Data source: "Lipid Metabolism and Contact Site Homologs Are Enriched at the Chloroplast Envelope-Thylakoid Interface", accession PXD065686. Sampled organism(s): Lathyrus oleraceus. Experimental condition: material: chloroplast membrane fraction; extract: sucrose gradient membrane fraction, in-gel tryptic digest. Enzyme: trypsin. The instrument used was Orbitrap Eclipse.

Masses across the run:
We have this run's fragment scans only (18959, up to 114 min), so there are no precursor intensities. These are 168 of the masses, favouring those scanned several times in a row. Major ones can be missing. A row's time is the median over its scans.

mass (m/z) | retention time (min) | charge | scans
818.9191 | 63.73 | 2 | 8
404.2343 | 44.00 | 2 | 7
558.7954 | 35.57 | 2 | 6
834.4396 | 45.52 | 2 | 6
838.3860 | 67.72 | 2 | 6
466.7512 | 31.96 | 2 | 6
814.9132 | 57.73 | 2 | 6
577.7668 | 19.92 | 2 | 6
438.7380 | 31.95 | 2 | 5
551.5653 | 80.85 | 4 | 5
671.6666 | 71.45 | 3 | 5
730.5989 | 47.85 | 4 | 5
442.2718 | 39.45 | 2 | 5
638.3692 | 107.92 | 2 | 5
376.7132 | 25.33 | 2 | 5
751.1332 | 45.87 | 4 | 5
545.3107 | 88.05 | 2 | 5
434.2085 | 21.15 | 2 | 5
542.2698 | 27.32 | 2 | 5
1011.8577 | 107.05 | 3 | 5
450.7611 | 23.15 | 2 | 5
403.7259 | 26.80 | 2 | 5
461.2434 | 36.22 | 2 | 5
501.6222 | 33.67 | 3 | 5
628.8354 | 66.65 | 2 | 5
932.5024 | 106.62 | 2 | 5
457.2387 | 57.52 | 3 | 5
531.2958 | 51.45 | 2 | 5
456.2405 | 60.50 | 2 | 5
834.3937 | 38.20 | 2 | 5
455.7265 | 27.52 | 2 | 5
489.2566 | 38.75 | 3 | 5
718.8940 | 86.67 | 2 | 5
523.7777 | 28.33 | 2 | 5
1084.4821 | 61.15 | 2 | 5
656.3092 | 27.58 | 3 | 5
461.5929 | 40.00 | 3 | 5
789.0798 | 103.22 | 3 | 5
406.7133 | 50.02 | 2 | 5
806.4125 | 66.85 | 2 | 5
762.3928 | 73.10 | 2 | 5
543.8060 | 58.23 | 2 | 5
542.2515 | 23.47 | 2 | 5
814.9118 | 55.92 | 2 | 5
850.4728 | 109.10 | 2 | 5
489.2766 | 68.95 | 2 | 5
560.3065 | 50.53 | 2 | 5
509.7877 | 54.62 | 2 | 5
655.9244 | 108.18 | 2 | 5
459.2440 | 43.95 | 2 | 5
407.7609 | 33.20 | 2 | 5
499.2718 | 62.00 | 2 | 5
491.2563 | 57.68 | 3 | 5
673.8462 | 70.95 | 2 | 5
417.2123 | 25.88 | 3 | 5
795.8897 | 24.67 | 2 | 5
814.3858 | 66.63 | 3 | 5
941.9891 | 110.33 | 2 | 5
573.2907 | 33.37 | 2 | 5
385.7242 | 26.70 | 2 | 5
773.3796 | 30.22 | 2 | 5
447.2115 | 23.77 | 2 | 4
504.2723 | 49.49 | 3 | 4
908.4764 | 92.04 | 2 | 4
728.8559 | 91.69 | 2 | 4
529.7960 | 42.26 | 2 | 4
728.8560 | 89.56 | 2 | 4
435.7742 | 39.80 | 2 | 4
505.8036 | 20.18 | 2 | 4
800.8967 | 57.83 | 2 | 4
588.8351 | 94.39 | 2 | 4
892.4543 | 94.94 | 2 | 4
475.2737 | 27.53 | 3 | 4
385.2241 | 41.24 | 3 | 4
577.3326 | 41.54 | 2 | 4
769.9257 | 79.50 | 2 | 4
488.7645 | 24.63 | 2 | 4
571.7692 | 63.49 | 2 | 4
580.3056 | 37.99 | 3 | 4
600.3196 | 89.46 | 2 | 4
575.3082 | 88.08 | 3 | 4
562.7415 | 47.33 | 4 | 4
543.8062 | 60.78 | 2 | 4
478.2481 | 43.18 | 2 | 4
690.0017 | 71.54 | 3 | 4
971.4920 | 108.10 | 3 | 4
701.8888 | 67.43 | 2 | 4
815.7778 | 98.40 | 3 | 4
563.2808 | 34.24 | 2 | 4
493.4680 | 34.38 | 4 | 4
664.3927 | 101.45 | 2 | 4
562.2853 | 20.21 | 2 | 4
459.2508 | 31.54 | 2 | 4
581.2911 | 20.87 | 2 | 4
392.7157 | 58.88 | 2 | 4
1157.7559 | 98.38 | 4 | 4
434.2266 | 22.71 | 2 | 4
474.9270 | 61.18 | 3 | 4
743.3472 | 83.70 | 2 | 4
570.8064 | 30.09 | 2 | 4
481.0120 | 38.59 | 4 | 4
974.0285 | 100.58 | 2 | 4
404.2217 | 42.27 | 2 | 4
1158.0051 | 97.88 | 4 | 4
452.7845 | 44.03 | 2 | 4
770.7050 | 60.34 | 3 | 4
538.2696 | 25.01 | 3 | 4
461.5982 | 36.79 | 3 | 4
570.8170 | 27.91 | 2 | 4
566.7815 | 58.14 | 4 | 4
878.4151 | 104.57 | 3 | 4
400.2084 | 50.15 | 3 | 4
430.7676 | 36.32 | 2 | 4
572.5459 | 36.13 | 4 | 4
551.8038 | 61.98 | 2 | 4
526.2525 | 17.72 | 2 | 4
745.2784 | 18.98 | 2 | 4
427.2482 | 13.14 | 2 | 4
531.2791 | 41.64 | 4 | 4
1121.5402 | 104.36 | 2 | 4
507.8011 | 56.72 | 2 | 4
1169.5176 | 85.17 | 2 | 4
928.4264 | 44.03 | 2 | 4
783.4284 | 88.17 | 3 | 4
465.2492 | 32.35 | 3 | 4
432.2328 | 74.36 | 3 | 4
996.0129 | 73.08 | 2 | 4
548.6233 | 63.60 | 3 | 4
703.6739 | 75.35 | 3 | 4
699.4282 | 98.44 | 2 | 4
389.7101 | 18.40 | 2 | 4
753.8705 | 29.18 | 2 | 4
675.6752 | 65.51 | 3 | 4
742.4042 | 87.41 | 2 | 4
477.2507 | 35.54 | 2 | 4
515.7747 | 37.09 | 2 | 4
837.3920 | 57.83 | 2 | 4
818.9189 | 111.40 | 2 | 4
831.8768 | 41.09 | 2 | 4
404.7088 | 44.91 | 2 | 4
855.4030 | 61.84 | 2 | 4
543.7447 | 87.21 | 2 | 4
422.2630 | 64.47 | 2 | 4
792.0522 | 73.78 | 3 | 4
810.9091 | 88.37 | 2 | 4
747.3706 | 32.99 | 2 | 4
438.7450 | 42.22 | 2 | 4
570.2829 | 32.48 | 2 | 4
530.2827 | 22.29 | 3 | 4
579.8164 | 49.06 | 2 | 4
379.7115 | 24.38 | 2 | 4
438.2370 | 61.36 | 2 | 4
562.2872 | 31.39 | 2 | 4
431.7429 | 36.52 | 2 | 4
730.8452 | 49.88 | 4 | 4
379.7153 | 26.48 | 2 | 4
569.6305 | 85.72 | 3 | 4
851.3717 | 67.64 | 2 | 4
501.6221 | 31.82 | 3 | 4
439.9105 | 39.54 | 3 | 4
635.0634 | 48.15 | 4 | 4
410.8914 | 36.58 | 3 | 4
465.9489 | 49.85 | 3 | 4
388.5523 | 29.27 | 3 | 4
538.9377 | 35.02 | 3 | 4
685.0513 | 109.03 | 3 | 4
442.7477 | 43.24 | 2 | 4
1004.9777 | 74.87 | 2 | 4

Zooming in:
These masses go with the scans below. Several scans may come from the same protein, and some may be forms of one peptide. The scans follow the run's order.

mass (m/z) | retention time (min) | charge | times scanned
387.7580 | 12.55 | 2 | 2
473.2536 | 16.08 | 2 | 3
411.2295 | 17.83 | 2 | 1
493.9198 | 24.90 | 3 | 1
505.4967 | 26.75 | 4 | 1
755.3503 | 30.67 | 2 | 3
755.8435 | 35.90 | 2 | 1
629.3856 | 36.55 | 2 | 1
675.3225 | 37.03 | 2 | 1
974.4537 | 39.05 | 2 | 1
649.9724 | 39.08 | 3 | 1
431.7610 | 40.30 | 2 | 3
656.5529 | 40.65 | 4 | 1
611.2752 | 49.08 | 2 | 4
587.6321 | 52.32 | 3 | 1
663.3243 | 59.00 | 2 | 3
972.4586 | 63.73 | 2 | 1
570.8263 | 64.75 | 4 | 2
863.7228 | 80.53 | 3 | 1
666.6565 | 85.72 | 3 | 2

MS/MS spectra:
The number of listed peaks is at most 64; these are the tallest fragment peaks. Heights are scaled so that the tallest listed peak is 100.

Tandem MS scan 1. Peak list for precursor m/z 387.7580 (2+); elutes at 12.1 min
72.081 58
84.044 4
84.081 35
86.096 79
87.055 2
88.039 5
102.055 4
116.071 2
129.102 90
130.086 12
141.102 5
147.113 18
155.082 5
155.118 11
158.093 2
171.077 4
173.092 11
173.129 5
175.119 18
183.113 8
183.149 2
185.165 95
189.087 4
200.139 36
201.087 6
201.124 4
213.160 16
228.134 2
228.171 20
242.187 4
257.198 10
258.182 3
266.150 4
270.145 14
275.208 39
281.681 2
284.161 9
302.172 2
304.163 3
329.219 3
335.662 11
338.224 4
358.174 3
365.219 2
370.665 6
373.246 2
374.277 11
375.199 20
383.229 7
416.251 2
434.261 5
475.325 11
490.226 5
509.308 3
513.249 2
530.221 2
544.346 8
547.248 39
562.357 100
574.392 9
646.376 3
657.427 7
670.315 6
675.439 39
Interpretation: VLSTVKK (probable, 95%)
Fragment ions:
y1 147.113
y2 275.208
y3 374.277
y4 475.325
y5 562.357
y5++ 281.681
y6 675.439
y6++ 338.224
b2 213.160
y1-H2O 129.102
y1-NH3 130.086
y2-H2O 257.198
y2-NH3 258.182
y5-H2O 544.346
y6-H2O 657.427
y6-H2O++ 329.219
b4-H2O 383.229
a2 185.165
int(ST-H2O) 171.077
int(LS-CO) 173.129
int(LS-H2O) 183.113
int(ST) 189.087
int(LS) 201.124
int(VK) 228.171
int(LST-H2O) 284.161
int(LST) 302.172
int(STVK) 416.251
V immonium 72.081
K-NH3 immonium 84.081
L/I immonium 86.096

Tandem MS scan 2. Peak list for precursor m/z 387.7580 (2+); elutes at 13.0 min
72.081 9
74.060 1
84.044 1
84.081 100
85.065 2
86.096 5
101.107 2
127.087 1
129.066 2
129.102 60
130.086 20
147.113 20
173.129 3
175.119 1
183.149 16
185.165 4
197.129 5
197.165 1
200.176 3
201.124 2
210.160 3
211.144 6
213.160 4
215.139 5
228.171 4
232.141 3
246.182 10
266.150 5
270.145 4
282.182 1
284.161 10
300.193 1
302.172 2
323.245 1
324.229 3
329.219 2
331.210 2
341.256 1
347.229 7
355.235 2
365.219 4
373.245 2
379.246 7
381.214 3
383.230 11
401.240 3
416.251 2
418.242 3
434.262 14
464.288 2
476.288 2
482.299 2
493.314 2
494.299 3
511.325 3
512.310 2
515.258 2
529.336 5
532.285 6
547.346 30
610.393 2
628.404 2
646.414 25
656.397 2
Interpretation: KVLSTVK (confident, 99%)
Fragment ions:
y1 147.113
y2 246.182
y3 347.229
y4 434.262
y5 547.346
y6 646.414
b2 228.171
b3 341.256
b5 529.336
b6 628.404
y1-H2O 129.102
y1-NH3 130.086
y3-H2O 329.219
y4-H2O 416.251
b2-H2O 210.160
b2-NH3 211.144
b3-H2O 323.245
b3-NH3 324.229
b5-H2O 511.325
b5-NH3 512.310
b6-H2O 610.393
a1 101.107
a2 200.176
parent-NH3++ 379.246
int(VLS-H2O) 282.182
int(LST-H2O) 284.161
int(VLS) 300.193
int(LST) 302.172
int(VLST) 401.240
V immonium 72.081
T immonium 74.060
K-NH3 immonium 84.081
L/I immonium 86.096

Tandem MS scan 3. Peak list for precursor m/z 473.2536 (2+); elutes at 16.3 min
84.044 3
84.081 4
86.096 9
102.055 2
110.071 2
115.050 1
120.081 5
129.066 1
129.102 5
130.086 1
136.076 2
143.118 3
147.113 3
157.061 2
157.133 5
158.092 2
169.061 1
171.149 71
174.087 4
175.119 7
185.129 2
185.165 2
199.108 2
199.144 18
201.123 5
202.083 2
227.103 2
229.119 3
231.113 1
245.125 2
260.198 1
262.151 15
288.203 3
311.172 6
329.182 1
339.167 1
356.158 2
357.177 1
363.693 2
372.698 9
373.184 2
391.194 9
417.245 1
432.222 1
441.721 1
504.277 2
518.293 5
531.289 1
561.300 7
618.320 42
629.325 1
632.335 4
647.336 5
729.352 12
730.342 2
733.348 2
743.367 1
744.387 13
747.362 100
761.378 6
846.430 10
Interpretation: VVEGGIESR (confident, 99%)
Fragment ions:
y1 175.119
y2 262.151
y3 391.194
y4 504.277
y5 561.300
y6 618.320
y7 747.362
y8 846.430
b2 199.144
y1-NH3 158.092
y2-NH3 245.125
y3-H2O 373.184
y7-H2O 729.352
y7-NH3 730.342
a2 171.149
int(GG) 115.050
int(VE-CO) 201.123
int(VE) 229.119
int(EGGI) 357.177
E-H2O immonium 84.044
L/I immonium 86.096
E immonium 102.055

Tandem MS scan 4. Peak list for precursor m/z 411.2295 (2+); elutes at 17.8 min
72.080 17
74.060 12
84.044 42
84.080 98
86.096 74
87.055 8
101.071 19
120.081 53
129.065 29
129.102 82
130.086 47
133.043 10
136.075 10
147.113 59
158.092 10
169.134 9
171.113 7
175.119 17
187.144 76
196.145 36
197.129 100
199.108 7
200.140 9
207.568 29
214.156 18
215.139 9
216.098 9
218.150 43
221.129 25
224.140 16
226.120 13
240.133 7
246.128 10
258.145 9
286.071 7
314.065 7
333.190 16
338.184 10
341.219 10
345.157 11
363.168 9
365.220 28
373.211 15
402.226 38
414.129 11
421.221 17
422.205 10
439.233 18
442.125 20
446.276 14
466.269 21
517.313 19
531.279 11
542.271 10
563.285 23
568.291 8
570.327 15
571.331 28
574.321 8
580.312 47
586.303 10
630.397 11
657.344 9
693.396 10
Interpretation: QINTFAK (confident, 99%)
Fragment ions:
y1 147.113
y2 218.150
y3 365.220
y4 466.269
y5 580.312
y6 693.396
y1-H2O 129.102
y1-NH3 130.086
y2-H2O 200.140
y5-NH3 563.285
b2-H2O 224.140
b3-H2O 338.184
b4-H2O 439.233
b5-H2O 586.303
b6-H2O 657.344
a1 101.071
a2 214.156
parent-H2O++ 402.226
int(NTF-H2O) 345.157
int(NTF) 363.168
T immonium 74.060
Q-NH3 immonium 84.044
K-NH3 immonium 84.080
L/I immonium 86.096
N immonium 87.055
F immonium 120.081

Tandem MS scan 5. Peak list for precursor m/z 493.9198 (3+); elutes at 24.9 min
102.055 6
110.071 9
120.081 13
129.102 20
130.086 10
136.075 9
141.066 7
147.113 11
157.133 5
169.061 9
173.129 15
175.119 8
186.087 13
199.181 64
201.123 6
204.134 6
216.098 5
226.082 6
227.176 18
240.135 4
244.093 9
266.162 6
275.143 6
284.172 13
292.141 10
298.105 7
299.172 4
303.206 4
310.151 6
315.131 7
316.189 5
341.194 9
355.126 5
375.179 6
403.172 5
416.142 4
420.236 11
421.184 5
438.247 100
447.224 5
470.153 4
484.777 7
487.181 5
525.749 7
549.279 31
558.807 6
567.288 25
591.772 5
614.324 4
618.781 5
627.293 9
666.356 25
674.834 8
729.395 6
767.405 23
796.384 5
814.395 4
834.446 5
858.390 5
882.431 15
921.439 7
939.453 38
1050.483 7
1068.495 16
Interpretation: LLANEGDTVEPGHK (confident, 99%)
Fragment ions:
y1 147.113
y2 284.172
y3 341.194
y4 438.247
y5 567.288
y6 666.356
y7 767.405
y8 882.431
y9 939.453
y10 1068.495
y11++ 591.772
y12++ 627.293
b2 227.176
b8 814.395
y1-H2O 129.102
y1-NH3 130.086
y2-H2O 266.162
y4-H2O 420.236
y5-H2O 549.279
y5-H2O++ 275.143
y9-H2O 921.439
y10-H2O 1050.483
y10-H2O++ 525.749
y12-NH3++ 618.781
y13-H2O++ 674.834
b8-H2O 796.384
a2 199.181
int(TV-CO) 173.129
int(AN) 186.087
int(TV) 201.123
int(NE-CO) 216.098
int(NE-H2O) 226.082
int(NE) 244.093
int(PGH) 292.141
int(LAN) 299.172
int(ANE) 315.131
int(NEGD) 416.142
int(EPGH) 421.184
E immonium 102.055
H immonium 110.071

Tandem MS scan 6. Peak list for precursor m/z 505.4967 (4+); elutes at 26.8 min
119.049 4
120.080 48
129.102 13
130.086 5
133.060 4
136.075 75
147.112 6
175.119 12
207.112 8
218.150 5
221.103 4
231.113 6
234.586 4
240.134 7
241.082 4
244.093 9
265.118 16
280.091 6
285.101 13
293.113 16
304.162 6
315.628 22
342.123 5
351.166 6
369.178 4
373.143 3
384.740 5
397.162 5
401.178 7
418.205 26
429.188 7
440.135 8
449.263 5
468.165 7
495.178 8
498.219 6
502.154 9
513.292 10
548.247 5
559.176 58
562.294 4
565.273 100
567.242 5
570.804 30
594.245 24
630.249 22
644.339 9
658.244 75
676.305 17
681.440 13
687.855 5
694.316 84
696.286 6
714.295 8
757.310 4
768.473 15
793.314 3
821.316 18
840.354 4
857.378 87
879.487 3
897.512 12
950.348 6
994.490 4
Interpretation: EKEEESFDQESPRPIAK (confident, 99%)
Fragment ions:
y1 147.112
y2 218.150
y6 681.440
y7 768.473
y7++ 384.740
y8 897.512
y8++ 449.263
y9++ 513.292
y10++ 570.804
y11++ 644.339
y12++ 687.855
y1-H2O 129.102
y1-NH3 130.086
y10-NH3++ 562.294
b2-H2O 240.134
b3-H2O 369.178
b4-H2O 498.219
b6-H2O 714.295
F immonium 120.080
Likely also present: M(ox)HGC(cam)GVYEFNER (3+, m/z 505.54): y1 175.119, b2 285.101, y2 304.162, b3 342.123, y3 418.205, b4 502.154, b5 559.176, y4 565.273, b6 658.244, y5 694.316, y6 857.378, b8 950.348

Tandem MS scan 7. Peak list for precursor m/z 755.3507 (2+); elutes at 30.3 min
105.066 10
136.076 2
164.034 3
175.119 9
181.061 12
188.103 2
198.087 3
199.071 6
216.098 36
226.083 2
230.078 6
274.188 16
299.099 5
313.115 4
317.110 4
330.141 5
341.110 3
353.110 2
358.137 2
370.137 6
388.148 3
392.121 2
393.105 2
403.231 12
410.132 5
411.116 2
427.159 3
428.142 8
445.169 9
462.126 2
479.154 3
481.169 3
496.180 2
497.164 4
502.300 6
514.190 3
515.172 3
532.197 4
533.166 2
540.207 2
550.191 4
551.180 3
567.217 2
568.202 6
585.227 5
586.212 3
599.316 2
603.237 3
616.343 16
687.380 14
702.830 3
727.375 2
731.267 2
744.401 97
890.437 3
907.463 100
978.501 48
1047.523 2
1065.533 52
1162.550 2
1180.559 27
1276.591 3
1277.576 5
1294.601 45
Interpretation: SQNDSAYGANVEVR (confident, 99%)
Fragment ions:
y1 175.119
y2 274.188
y3 403.231
y4 502.300
y5 616.343
y6 687.380
y7 744.401
y8 907.463
y9 978.501
y10 1065.533
y11 1180.559
y12 1294.601
b2 216.098
b3 330.141
b4 445.169
b5 532.197
b6 603.237
y5-NH3 599.316
y7-NH3 727.375
y8-NH3 890.437
y10-H2O 1047.523
y11-H2O 1162.550
y12-H2O 1276.591
y12-NH3 1277.576
y13-H2O++ 702.830
b2-H2O 198.087
b2-NH3 199.071
b3-NH3 313.115
b4-H2O 427.159
b4-NH3 428.142
b5-H2O 514.190
b5-NH3 515.172
b6-H2O 585.227
b6-NH3 586.212
a2 188.103
int(ND) 230.078
int(NDS-H2O) 299.099
int(NDS) 317.110
int(QND) 358.137
int(NDSA) 388.148
Y immonium 136.076

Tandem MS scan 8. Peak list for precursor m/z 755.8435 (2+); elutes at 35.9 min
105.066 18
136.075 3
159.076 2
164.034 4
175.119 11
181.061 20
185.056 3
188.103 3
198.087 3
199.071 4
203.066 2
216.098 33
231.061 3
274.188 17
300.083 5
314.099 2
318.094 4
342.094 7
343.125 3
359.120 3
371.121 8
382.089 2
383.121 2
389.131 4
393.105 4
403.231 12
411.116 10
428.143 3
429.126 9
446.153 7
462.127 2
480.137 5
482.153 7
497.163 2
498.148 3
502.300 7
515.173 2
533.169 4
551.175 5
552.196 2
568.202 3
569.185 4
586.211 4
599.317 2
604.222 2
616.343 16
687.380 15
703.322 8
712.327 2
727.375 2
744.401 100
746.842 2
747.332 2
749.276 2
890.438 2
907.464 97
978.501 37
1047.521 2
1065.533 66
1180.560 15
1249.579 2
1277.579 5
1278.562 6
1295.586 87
Relative to scan 7, this peptide measures about 0.99 Da heavier. Shared peaks include that scan's y4, y5, y6, y7, y8, y9, y10 and y11. Moved by the same mass: scan 7's b4 to 446.153, b6 to 604.222, y12 to 1295.586.
Interpretation: SQN(deam)DSAYGANVEVR (confident, 99%)
Fragment ions:
y1 175.119
y2 274.188
y3 403.231
y4 502.300
y5 616.343
y6 687.380
y7 744.401
y8 907.464
y9 978.501
y10 1065.533
y11 1180.560
y12 1295.586
y13++ 712.327
b2 216.098
b4 446.153
b6 604.222
y5-NH3 599.317
y7-NH3 727.375
y8-NH3 890.438
y10-H2O 1047.521
y12-H2O 1277.579
y12-NH3 1278.562
y13-H2O++ 703.322
b2-H2O 198.087
b2-NH3 199.071
b3-NH3 314.099
b4-H2O 428.143
b4-NH3 429.126
b5-H2O 515.173
b6-H2O 586.211
b7-H2O 749.276
a2 188.103
parent-H2O++ 746.842
parent-NH3++ 747.332
int(SA) 159.076
int(DS-H2O) 185.056
int(DS) 203.066
int(N(deam)D) 231.061
int(N(deam)DS-H2O) 300.083
int(N(deam)DS) 318.094
int(QN(deam)D) 359.120
int(N(deam)DSA) 389.131
Y immonium 136.075

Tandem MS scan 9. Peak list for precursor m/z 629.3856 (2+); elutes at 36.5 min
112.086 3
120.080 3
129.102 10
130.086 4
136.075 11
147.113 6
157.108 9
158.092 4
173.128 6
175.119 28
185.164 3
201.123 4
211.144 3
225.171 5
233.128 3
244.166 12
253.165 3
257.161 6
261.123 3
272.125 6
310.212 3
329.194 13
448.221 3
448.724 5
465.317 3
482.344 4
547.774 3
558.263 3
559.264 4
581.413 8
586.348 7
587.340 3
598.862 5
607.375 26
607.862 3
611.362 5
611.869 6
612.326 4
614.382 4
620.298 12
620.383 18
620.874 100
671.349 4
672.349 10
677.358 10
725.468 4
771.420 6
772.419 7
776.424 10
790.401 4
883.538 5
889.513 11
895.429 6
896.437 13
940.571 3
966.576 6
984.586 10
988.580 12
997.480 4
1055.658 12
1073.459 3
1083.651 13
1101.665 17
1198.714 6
Interpretation: RLVLVGSTGTVR (confident, 99%)
Fragment ions:
y1 175.119
y7 677.358
y8 776.424
y9 889.513
y10 988.580
y11 1101.665
b4 482.344
b5 581.413
b7 725.468
b9 883.538
b10 984.586
b11 1083.651
y1-H2O 157.108
y1-NH3 158.092
y2-NH3 257.161
b2-NH3 253.165
b4-NH3 465.317
b10-H2O 966.576
a11 1055.658
parent-H2O++ 620.383
parent-NH3++ 620.874
int(TV-CO) 173.128
int(TV) 201.123
R-NH3 immonium 112.086

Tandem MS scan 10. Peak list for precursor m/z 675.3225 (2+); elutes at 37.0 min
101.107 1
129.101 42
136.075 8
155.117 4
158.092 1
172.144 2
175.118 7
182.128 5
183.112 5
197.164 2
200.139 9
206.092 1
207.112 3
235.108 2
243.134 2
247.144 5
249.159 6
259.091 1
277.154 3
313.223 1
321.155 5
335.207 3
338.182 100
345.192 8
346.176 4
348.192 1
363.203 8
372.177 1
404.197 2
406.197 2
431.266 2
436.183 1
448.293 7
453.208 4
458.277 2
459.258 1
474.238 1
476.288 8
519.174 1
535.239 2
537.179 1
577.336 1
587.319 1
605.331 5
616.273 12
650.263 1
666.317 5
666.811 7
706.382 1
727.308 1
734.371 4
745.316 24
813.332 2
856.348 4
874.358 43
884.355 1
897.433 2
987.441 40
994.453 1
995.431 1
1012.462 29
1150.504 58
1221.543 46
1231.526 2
Interpretation: KAYLEEYDYR (confident, 99%)
Fragment ions:
y1 175.118
y2 338.182
y3 453.208
y4 616.273
y5 745.316
y6 874.358
y7 987.441
y8 1150.504
y9 1221.543
b2 200.139
b3 363.203
b4 476.288
b5 605.331
b6 734.371
b7 897.433
b8 1012.462
y1-NH3 158.092
y2-NH3 321.155
y3-NH3 436.183
y5-H2O 727.308
y6-H2O 856.348
b2-H2O 182.128
b2-NH3 183.112
b3-H2O 345.192
b3-NH3 346.176
b4-H2O 458.277
b4-NH3 459.258
b5-H2O 587.319
b8-H2O 994.453
b8-NH3 995.431
a1 101.107
a2 172.144
a3 335.207
a4 448.293
a5 577.336
a6 706.382
parent-H2O++ 666.317
parent-NH3++ 666.811
int(AY-CO) 207.112
int(AY) 235.108
int(LE) 243.134
int(YL-CO) 249.159
int(EE) 259.091
int(YL) 277.154
int(AYL) 348.192
int(LEE) 372.177
int(YLE) 406.197
int(YLEE) 535.239
int(EEYD) 537.179
Y immonium 136.075

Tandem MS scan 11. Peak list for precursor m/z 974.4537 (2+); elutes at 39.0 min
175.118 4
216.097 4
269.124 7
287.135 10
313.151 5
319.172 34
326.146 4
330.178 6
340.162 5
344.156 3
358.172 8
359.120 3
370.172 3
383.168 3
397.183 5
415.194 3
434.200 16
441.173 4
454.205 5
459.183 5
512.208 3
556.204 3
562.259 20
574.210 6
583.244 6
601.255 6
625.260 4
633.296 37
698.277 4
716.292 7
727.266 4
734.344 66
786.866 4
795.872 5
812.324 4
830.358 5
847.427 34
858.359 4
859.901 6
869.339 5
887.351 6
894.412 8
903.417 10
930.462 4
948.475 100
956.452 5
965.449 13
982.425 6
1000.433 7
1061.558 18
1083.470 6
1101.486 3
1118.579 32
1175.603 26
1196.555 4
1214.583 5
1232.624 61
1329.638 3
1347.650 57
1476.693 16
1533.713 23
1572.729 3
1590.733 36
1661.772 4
Interpretation: AASGAGGEDGGGITLTAQDGSR (confident, 99%)
Fragment ions:
y1 175.118
y3 319.172
y4 434.200
y5 562.259
y6 633.296
y7 734.344
y8 847.427
y9 948.475
y10 1061.558
y11 1118.579
y12 1175.603
y13 1232.624
y14 1347.650
y15 1476.693
y16 1533.713
y17 1590.733
y17++ 795.872
y18 1661.772
y19++ 859.901
y20++ 903.417
b4 287.135
b5 358.172
b6 415.194
b8 601.255
b12 887.351
b13 1000.433
b14 1101.486
y9-H2O 930.462
y14-H2O 1329.638
y17-H2O 1572.729
y17-H2O++ 786.866
y20-H2O++ 894.412
b4-H2O 269.124
b5-H2O 340.162
b6-H2O 397.183
b7-H2O 454.205
b8-H2O 583.244
b9-H2O 698.277
b11-H2O 812.324
b12-H2O 869.339
b13-H2O 982.425
b14-H2O 1083.470
b15-H2O 1196.555
a5 330.178
parent-H2O++ 965.449
int(ASG) 216.097
int(GGED) 359.120

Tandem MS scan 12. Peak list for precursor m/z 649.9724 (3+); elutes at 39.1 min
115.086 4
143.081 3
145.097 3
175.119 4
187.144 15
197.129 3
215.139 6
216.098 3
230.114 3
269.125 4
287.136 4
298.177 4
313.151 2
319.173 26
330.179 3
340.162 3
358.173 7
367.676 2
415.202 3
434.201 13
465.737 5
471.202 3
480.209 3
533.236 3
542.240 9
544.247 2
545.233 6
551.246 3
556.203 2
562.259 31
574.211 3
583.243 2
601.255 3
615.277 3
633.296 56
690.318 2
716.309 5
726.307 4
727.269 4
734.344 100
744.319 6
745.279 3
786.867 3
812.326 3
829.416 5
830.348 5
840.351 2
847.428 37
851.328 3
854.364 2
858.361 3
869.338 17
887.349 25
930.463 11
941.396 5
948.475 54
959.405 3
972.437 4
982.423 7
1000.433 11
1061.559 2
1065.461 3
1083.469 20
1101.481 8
The same neutral mass as scan 11, at another charge and at about the same time. Recurring here: scan 11's y3, y4, y5, y6, y7, y8, y9 and y10.
Interpretation: AASGAGGEDGGGITLTAQDGSR (confident, 99%)
Fragment ions:
y1 175.119
y3 319.173
y4 434.201
y5 562.259
y6 633.296
y7 734.344
y7++ 367.676
y8 847.428
y9 948.475
y10 1061.559
b2 143.081
b3 230.114
b4 287.136
b5 358.173
b8 601.255
b12 887.349
b13 1000.433
b14 1101.481
y5-H2O 544.247
y5-NH3 545.233
y8-H2O 829.416
y9-H2O 930.463
y9-H2O++ 465.737
y17-H2O++ 786.867
b4-H2O 269.125
b5-H2O 340.162
b8-H2O 583.243
b11-H2O 812.326
b12-H2O 869.338
b13-H2O 982.423
b14-H2O 1083.469
a2 115.086
a5 330.179
a13 972.437
int(IT-CO) 187.144
int(IT-H2O) 197.129
int(IT) 215.139
int(ASG) 216.098

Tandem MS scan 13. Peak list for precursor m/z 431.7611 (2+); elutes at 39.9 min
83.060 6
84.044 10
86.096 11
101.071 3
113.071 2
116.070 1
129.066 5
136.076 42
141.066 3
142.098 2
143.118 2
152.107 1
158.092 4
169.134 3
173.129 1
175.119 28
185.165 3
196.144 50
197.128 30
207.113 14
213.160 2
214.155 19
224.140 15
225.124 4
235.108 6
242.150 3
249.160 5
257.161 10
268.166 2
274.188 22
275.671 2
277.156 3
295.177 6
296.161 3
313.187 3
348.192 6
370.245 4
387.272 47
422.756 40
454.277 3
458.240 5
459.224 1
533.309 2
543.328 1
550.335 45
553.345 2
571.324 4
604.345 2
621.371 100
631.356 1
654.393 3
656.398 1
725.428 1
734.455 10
Interpretation: QLAYIVR (confident, 99%)
Fragment ions:
y1 175.119
y2 274.188
y3 387.272
y4 550.335
y4++ 275.671
y5 621.371
y6 734.455
b2 242.150
b3 313.187
y1-NH3 158.092
y2-NH3 257.161
y3-NH3 370.245
y4-NH3 533.309
y5-NH3 604.345
b2-H2O 224.140
b2-NH3 225.124
b3-H2O 295.177
b3-NH3 296.161
b4-H2O 458.240
b4-NH3 459.224
b5-H2O 571.324
a1 101.071
a2 214.155
parent-H2O++ 422.756
int(IV-CO) 185.165
int(AY-CO) 207.113
int(IV) 213.160
int(AY) 235.108
int(YI-CO) 249.160
int(YI) 277.156
int(LAY) 348.192
Q-NH3 immonium 84.044
L/I immonium 86.096
Y immonium 136.076

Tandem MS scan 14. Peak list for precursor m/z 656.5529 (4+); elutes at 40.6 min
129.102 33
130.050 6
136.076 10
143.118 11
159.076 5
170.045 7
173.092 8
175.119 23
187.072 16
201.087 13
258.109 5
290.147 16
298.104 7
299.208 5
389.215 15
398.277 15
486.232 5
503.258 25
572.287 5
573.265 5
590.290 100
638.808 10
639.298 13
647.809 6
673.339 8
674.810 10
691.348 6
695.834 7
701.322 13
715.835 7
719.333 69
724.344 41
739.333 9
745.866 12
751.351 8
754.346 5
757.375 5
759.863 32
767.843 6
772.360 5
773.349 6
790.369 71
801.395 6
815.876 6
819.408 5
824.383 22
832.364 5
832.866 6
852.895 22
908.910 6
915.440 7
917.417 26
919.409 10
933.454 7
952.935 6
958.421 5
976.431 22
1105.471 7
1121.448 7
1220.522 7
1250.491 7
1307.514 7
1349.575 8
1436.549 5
Interpretation: AVKVEDDTRFDNGAEGEAESNVDR (confident, 99%)
Fragment ions:
y1 175.119
y2 290.147
y3 389.215
y4 503.258
y5 590.290
y6 719.333
y7 790.369
y8 919.409
y9 976.431
y10 1105.471
b3 299.208
b4 398.277
b7 757.375
b11++ 638.808
b12++ 695.834
b13++ 724.344
b14++ 759.863
b15++ 824.383
b16++ 852.895
b17++ 917.417
b18++ 952.935
y4-NH3 486.232
y5-NH3 573.265
y6-H2O 701.322
y7-H2O 772.360
y7-NH3 773.349
y9-H2O 958.421
b13-NH3++ 715.835
b14-NH3++ 751.351
b15-NH3++ 815.876
b17-NH3++ 908.910
a2 143.118
int(EG-CO) 159.076
int(AE-CO) 173.092
int(EG) 187.072
int(AE) 201.087
int(GAE) 258.109

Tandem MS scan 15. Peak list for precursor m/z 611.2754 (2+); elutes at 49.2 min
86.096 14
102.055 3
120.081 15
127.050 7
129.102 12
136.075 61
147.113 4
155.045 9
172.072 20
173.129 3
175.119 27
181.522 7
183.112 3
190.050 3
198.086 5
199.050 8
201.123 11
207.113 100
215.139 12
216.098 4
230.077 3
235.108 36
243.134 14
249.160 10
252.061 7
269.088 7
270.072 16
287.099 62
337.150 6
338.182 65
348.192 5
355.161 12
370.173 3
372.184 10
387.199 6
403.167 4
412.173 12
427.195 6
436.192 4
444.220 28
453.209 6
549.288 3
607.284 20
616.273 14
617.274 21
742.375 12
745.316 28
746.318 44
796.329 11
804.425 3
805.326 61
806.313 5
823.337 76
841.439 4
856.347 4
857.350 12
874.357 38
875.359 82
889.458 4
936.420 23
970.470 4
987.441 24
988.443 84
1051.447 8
Compared with scan 10, this peptide measures about 128.09 Da lighter. The peaks in common include that scan's y1, y2, y3, y4, y5, y6 and y7. Moved by the same mass: that scan's b3 to 235.108 (b2 here), b4 to 348.192 (b3 here).
Interpretation: AYLEEYDYR (confident, 99%)
Fragment ions:
y1 175.119
y2 338.182
y3 453.209
y4 616.273
y5 745.316
y6 874.357
y7 987.441
b2 235.108
b3 348.192
y6-H2O 856.347
a2 207.113
L/I immonium 86.096
E immonium 102.055
Y immonium 136.075

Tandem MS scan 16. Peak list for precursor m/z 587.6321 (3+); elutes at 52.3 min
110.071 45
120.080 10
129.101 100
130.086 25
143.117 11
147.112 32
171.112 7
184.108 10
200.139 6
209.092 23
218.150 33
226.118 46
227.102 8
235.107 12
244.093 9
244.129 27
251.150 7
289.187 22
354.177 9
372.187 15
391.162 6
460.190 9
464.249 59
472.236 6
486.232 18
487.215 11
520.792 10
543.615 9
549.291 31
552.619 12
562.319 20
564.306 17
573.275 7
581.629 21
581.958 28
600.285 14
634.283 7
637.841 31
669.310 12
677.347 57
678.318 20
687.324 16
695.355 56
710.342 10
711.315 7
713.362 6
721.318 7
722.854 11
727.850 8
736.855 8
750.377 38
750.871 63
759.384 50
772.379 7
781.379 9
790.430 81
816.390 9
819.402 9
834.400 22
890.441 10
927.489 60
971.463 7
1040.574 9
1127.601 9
Interpretation: DKQDFSIHLDSSVAAK (confident, 99%)
Fragment ions:
y1 147.112
y2 218.150
y3 289.187
y6 562.319
y7 677.347
y8 790.430
y9 927.489
y9++ 464.249
y10 1040.574
y10++ 520.792
y11 1127.601
y11++ 564.306
y12++ 637.841
y13++ 695.355
y14++ 759.384
y15+++ 549.291
b2 244.129
b3 372.187
b4 487.215
b5 634.283
b6 721.318
b7 834.400
b8 971.463
b8++ 486.232
b10++ 600.285
b12++ 687.324
b13++ 736.855
b14++ 772.379
y1-H2O 129.101
y1-NH3 130.086
y2-H2O 200.139
y14-H2O++ 750.377
y14-NH3++ 750.871
b2-H2O 226.118
b2-NH3 227.102
b3-H2O 354.177
b4-H2O++ 235.107
b7-H2O 816.390
b12-H2O++ 678.318
b13-H2O++ 727.850
parent-H2O+++ 581.629
parent-NH3+++ 581.958
int(VA-CO) 143.117
int(VA) 171.112
int(QD) 244.093
int(IH) 251.150
int(QDF) 391.162
H immonium 110.071
F immonium 120.080

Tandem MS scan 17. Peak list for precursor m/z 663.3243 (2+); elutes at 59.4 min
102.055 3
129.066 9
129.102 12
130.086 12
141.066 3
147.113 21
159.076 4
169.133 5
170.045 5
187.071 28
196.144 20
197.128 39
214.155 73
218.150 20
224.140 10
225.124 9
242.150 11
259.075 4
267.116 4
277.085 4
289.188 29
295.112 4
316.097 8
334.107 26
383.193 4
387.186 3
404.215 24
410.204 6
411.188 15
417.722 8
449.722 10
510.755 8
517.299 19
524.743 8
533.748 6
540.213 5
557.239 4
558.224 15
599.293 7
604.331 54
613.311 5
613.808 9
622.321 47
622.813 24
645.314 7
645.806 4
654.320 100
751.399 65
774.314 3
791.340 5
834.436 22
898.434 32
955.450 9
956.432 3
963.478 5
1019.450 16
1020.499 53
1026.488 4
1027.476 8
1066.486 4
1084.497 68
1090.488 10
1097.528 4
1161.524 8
Interpretation: QIGEM(ox)FSLDAAK (confident, 99%)
Fragment ions:
y1 147.113
y2 218.150
y3 289.188
y4 404.215
y5 517.299
y6 604.331
y7 751.399
y8 898.434
y8++ 449.722
y9 1027.476
y10 1084.497
y11++ 599.293
b2 242.150
y1-H2O 129.102
y1-NH3 130.086
y4-NH3 387.186
y8-CH4SO 834.436
y8-CH4SO++ 417.722
y9-CH4SO 963.478
y10-CH4SO 1020.499
y10-H2O 1066.486
y10-H2O++ 533.748
b2-H2O 224.140
b2-NH3 225.124
b4-H2O 410.204
b4-NH3 411.188
b5-H2O 557.239
b5-NH3 558.224
b7-H2O 791.340
b9-H2O 1019.450
b10-H2O 1090.488
b11-H2O 1161.524
a2 214.155
parent-H2O++ 654.320
int(GE-CO) 159.076
int(GE) 187.071
int(EM(ox)-H2O) 259.075
int(M(ox)F-CO) 267.116
int(EM(ox)) 277.085
int(M(ox)F) 295.112
int(GEM(ox)-H2O) 316.097
int(GEM(ox)) 334.107
E immonium 102.055

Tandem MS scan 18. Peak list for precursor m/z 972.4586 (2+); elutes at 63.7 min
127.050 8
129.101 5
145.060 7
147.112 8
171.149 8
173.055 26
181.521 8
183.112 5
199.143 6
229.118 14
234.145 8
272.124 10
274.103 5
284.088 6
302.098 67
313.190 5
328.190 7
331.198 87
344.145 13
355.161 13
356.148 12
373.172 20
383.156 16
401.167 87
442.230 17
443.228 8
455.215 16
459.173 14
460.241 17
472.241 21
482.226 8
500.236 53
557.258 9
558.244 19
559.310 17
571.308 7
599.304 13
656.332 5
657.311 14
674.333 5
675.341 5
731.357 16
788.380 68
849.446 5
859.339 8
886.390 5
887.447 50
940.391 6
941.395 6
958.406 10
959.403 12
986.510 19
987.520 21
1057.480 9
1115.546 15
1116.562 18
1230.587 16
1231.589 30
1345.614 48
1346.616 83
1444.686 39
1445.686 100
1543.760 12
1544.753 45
Interpretation: GDEVVVDDEVVGGDVEPSK (confident, 99%)
Fragment ions:
y1 147.112
y2 234.145
y3 331.198
y4 460.241
y5 559.310
y6 674.333
y7 731.357
y8 788.380
y9 887.447
y10 986.510
y12 1230.587
y13 1345.614
y14 1444.686
y15 1543.760
b2 173.055
b3 302.098
b4 401.167
b5 500.236
b6 599.304
b9 958.406
y1-H2O 129.101
y3-H2O 313.190
y4-H2O 442.230
y6-H2O 656.332
y6-NH3 657.311
b3-H2O 284.088
b4-H2O 383.156
b5-H2O 482.226
b9-H2O 940.391
a2 145.060
a3 274.103
a4 373.172
a5 472.241
a6 571.308
int(VV-CO) 171.149
int(VV) 199.143
int(EV) 229.118
int(GDV) 272.124
int(DEV) 344.145
int(VDDE) 459.173
b9-H2O 13C 941.395
b9 13C 959.403
y10 13C 987.520

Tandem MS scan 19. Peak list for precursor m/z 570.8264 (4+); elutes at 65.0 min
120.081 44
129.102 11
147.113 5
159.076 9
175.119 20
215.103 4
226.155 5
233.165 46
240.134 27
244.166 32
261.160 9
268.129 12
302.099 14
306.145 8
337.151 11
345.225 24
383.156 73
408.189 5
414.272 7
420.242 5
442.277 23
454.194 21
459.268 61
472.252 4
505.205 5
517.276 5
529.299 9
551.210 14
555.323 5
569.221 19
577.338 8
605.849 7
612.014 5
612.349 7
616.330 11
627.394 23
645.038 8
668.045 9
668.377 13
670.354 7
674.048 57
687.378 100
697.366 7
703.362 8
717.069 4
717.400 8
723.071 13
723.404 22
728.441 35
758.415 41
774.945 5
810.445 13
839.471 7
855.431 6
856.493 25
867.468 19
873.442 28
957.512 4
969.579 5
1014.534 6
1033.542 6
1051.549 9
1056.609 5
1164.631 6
Interpretation: LFSVERPAGLGPSLQTGKPAVR (confident, 99%)
Fragment ions:
y1 175.119
y3 345.225
y4 442.277
y6 627.394
y7 728.441
y8 856.493
y9 969.579
y10 1056.609
y11++ 577.338
y12++ 605.849
y16++ 774.945
y18+++ 612.014
y19+++ 645.038
y20+++ 674.048
y21+++ 723.071
b2 261.160
b9 957.512
y8-NH3 839.471
y8-NH3++ 420.242
a2 233.165
int(SVER) 472.252
F immonium 120.081
y18+++ 13C 612.349
y21+++ 13C 723.404

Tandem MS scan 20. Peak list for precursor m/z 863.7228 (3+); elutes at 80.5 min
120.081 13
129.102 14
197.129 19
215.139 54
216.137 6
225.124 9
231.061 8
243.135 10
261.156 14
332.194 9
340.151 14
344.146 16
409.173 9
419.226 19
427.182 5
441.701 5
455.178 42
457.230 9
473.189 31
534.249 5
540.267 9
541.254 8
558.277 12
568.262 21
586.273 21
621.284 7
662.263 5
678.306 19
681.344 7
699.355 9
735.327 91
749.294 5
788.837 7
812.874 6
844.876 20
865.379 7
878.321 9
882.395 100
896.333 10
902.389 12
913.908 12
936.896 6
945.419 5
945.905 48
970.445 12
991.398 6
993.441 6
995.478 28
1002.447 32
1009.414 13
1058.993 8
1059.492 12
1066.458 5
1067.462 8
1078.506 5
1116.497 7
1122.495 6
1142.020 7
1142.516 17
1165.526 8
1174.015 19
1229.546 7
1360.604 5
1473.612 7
Interpretation: EIDDLLSDSKDESM(ox)IFGGSDSANK (confident, 99%)
Fragment ions:
y2 261.156
y3 332.194
y4 419.226
y5 534.249
y6 621.284
y7 678.306
y8 735.327
y9 882.395
y9++ 441.701
y10 995.478
y11 1142.516
y12 1229.546
y14 1473.612
y16++ 844.876
y17++ 902.389
y18++ 945.905
y19++ 1002.447
y20++ 1058.993
y21++ 1116.497
y22++ 1174.015
b2 243.135
b4 473.189
b5 586.273
b6 699.355
b12 1360.604
y1-H2O 129.102
y16-CH4SO++ 812.874
y18-CH4SO++ 913.908
y18-H2O++ 936.896
y19-H2O++ 993.441
y22-CH4SO++ 1142.020
b2-H2O 225.124
b3-H2O 340.151
b4-H2O 455.178
b5-H2O 568.262
b6-H2O 681.344
b9-H2O 970.445
b14-H2O++ 788.837
a2 215.139
a5 558.277
int(SK) 216.137
int(DD) 231.061
int(IDD) 344.146
int(IDDL) 457.230
F immonium 120.081
y20++ 13C 1059.492

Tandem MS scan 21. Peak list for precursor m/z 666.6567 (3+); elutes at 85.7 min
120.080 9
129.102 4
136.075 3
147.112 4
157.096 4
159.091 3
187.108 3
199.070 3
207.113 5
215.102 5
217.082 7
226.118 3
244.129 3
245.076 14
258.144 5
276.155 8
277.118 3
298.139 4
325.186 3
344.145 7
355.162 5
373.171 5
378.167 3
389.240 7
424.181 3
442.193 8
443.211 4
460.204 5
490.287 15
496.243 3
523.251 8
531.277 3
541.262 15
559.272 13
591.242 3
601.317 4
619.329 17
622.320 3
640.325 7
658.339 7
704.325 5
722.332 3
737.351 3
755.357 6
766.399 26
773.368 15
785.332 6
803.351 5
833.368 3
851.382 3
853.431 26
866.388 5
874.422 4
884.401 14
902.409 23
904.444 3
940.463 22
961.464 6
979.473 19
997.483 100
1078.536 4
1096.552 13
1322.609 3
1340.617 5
Interpretation: VGSESVVDEVGSSFETIEK (confident, 99%)
Fragment ions:
y1 147.112
y2 276.155
y3 389.240
y4 490.287
y5 619.329
y6 766.399
y7 853.431
y8 940.463
y9 997.483
y10 1096.552
y12 1340.617
b2 157.096
b3 244.129
b4 373.171
b5 460.204
b6 559.272
b7 658.339
b8 773.368
b9 902.409
y2-H2O 258.144
y5-H2O 601.317
y9-H2O 979.473
y10-H2O 1078.536
y12-H2O 1322.609
b3-H2O 226.118
b4-H2O 355.162
b5-H2O 442.193
b6-H2O 541.262
b7-H2O 640.325
b8-H2O 755.357
b9-H2O 884.401
a2 129.102
a6 531.277
int(SV) 187.108
int(SE-H2O) 199.070
int(VD) 215.102
int(SE) 217.082
int(DE) 245.076
int(FE) 277.118
int(VDE) 344.145
int(FET) 378.167
int(VVDE) 443.211
F immonium 120.080

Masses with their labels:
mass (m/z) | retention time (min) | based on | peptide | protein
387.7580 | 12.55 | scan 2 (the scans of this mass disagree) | KVLSTVK | Chloroplast protein import component Toc159 (Q9LKR1)
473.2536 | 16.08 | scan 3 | VVEGGIESR | Chloroplast protein import component Toc159 (Q9LKR1)
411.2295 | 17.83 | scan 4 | QINTFAK | dihydrolipoyllysine-residue succinyltransferase (A0A9D4Y522)
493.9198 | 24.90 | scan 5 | LLANEGDTVEPGHK | dihydrolipoyllysine-residue succinyltransferase (A0A9D4Y522)
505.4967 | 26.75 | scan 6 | EKEEESFDQESPRPIAK | Chloroplast protein import component Toc159 (Q9LKR1)
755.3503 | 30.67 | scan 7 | SQNDSAYGANVEVR | Chloroplast protein import component Toc159 (Q9LKR1)
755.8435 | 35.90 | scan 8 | SQN(deam)DSAYGANVEVR | Chloroplast protein import component Toc159 (Q9LKR1)
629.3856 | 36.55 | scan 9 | RLVLVGSTGTVR | Chloroplast protein import component Toc159 (Q9LKR1)
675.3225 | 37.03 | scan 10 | KAYLEEYDYR | Chloroplast protein import component Toc159 (Q9LKR1)
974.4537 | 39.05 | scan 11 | AASGAGGEDGGGITLTAQDGSR | Chloroplast protein import component Toc159 (Q9LKR1)
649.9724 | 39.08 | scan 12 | AASGAGGEDGGGITLTAQDGSR | Chloroplast protein import component Toc159 (Q9LKR1)
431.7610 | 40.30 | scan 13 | QLAYIVR | Chloroplast protein import component Toc159 (Q9LKR1)
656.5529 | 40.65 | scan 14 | AVKVEDDTRFDNGAEGEAESNVDR | Chloroplast protein import component Toc159 (Q9LKR1)
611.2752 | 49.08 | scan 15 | AYLEEYDYR | Chloroplast protein import component Toc159 (Q9LKR1)
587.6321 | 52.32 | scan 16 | DKQDFSIHLDSSVAAK | Chloroplast protein import component Toc159 (Q9LKR1)
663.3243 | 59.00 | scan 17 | QIGEM(ox)FSLDAAK | Chloroplast protein import component Toc159 (Q9LKR1)
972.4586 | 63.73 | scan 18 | GDEVVVDDEVVGGDVEPSK | Chloroplast protein import component Toc159 (Q9LKR1)
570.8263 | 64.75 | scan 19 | LFSVERPAGLGPSLQTGKPAVR | Chloroplast protein import component Toc159 (Q9LKR1)
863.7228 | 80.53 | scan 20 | EIDDLLSDSKDESM(ox)IFGGSDSANK | Chloroplast protein import component Toc159 (Q9LKR1)
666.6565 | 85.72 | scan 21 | VGSESVVDEVGSSFETIEK | a variant or close relative of Chloroplast protein import component Toc159 (Q9LKR1)

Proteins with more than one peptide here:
- Scans 1, 2, 3, 6, 7, 8, 9, 10, 11, 12, 13, 14, 15, 16, 17, 18, 19, 20 and 21: 17 peptides of Chloroplast protein import component Toc159 (Q9LKR1) or of its close relatives.
- Scans 4 and 5: 2 peptides of dihydrolipoyllysine-residue succinyltransferase (KIW84_020321, A0A9D4Y522). These scans cover residues 146-159 and 351-357 of its 458 residues.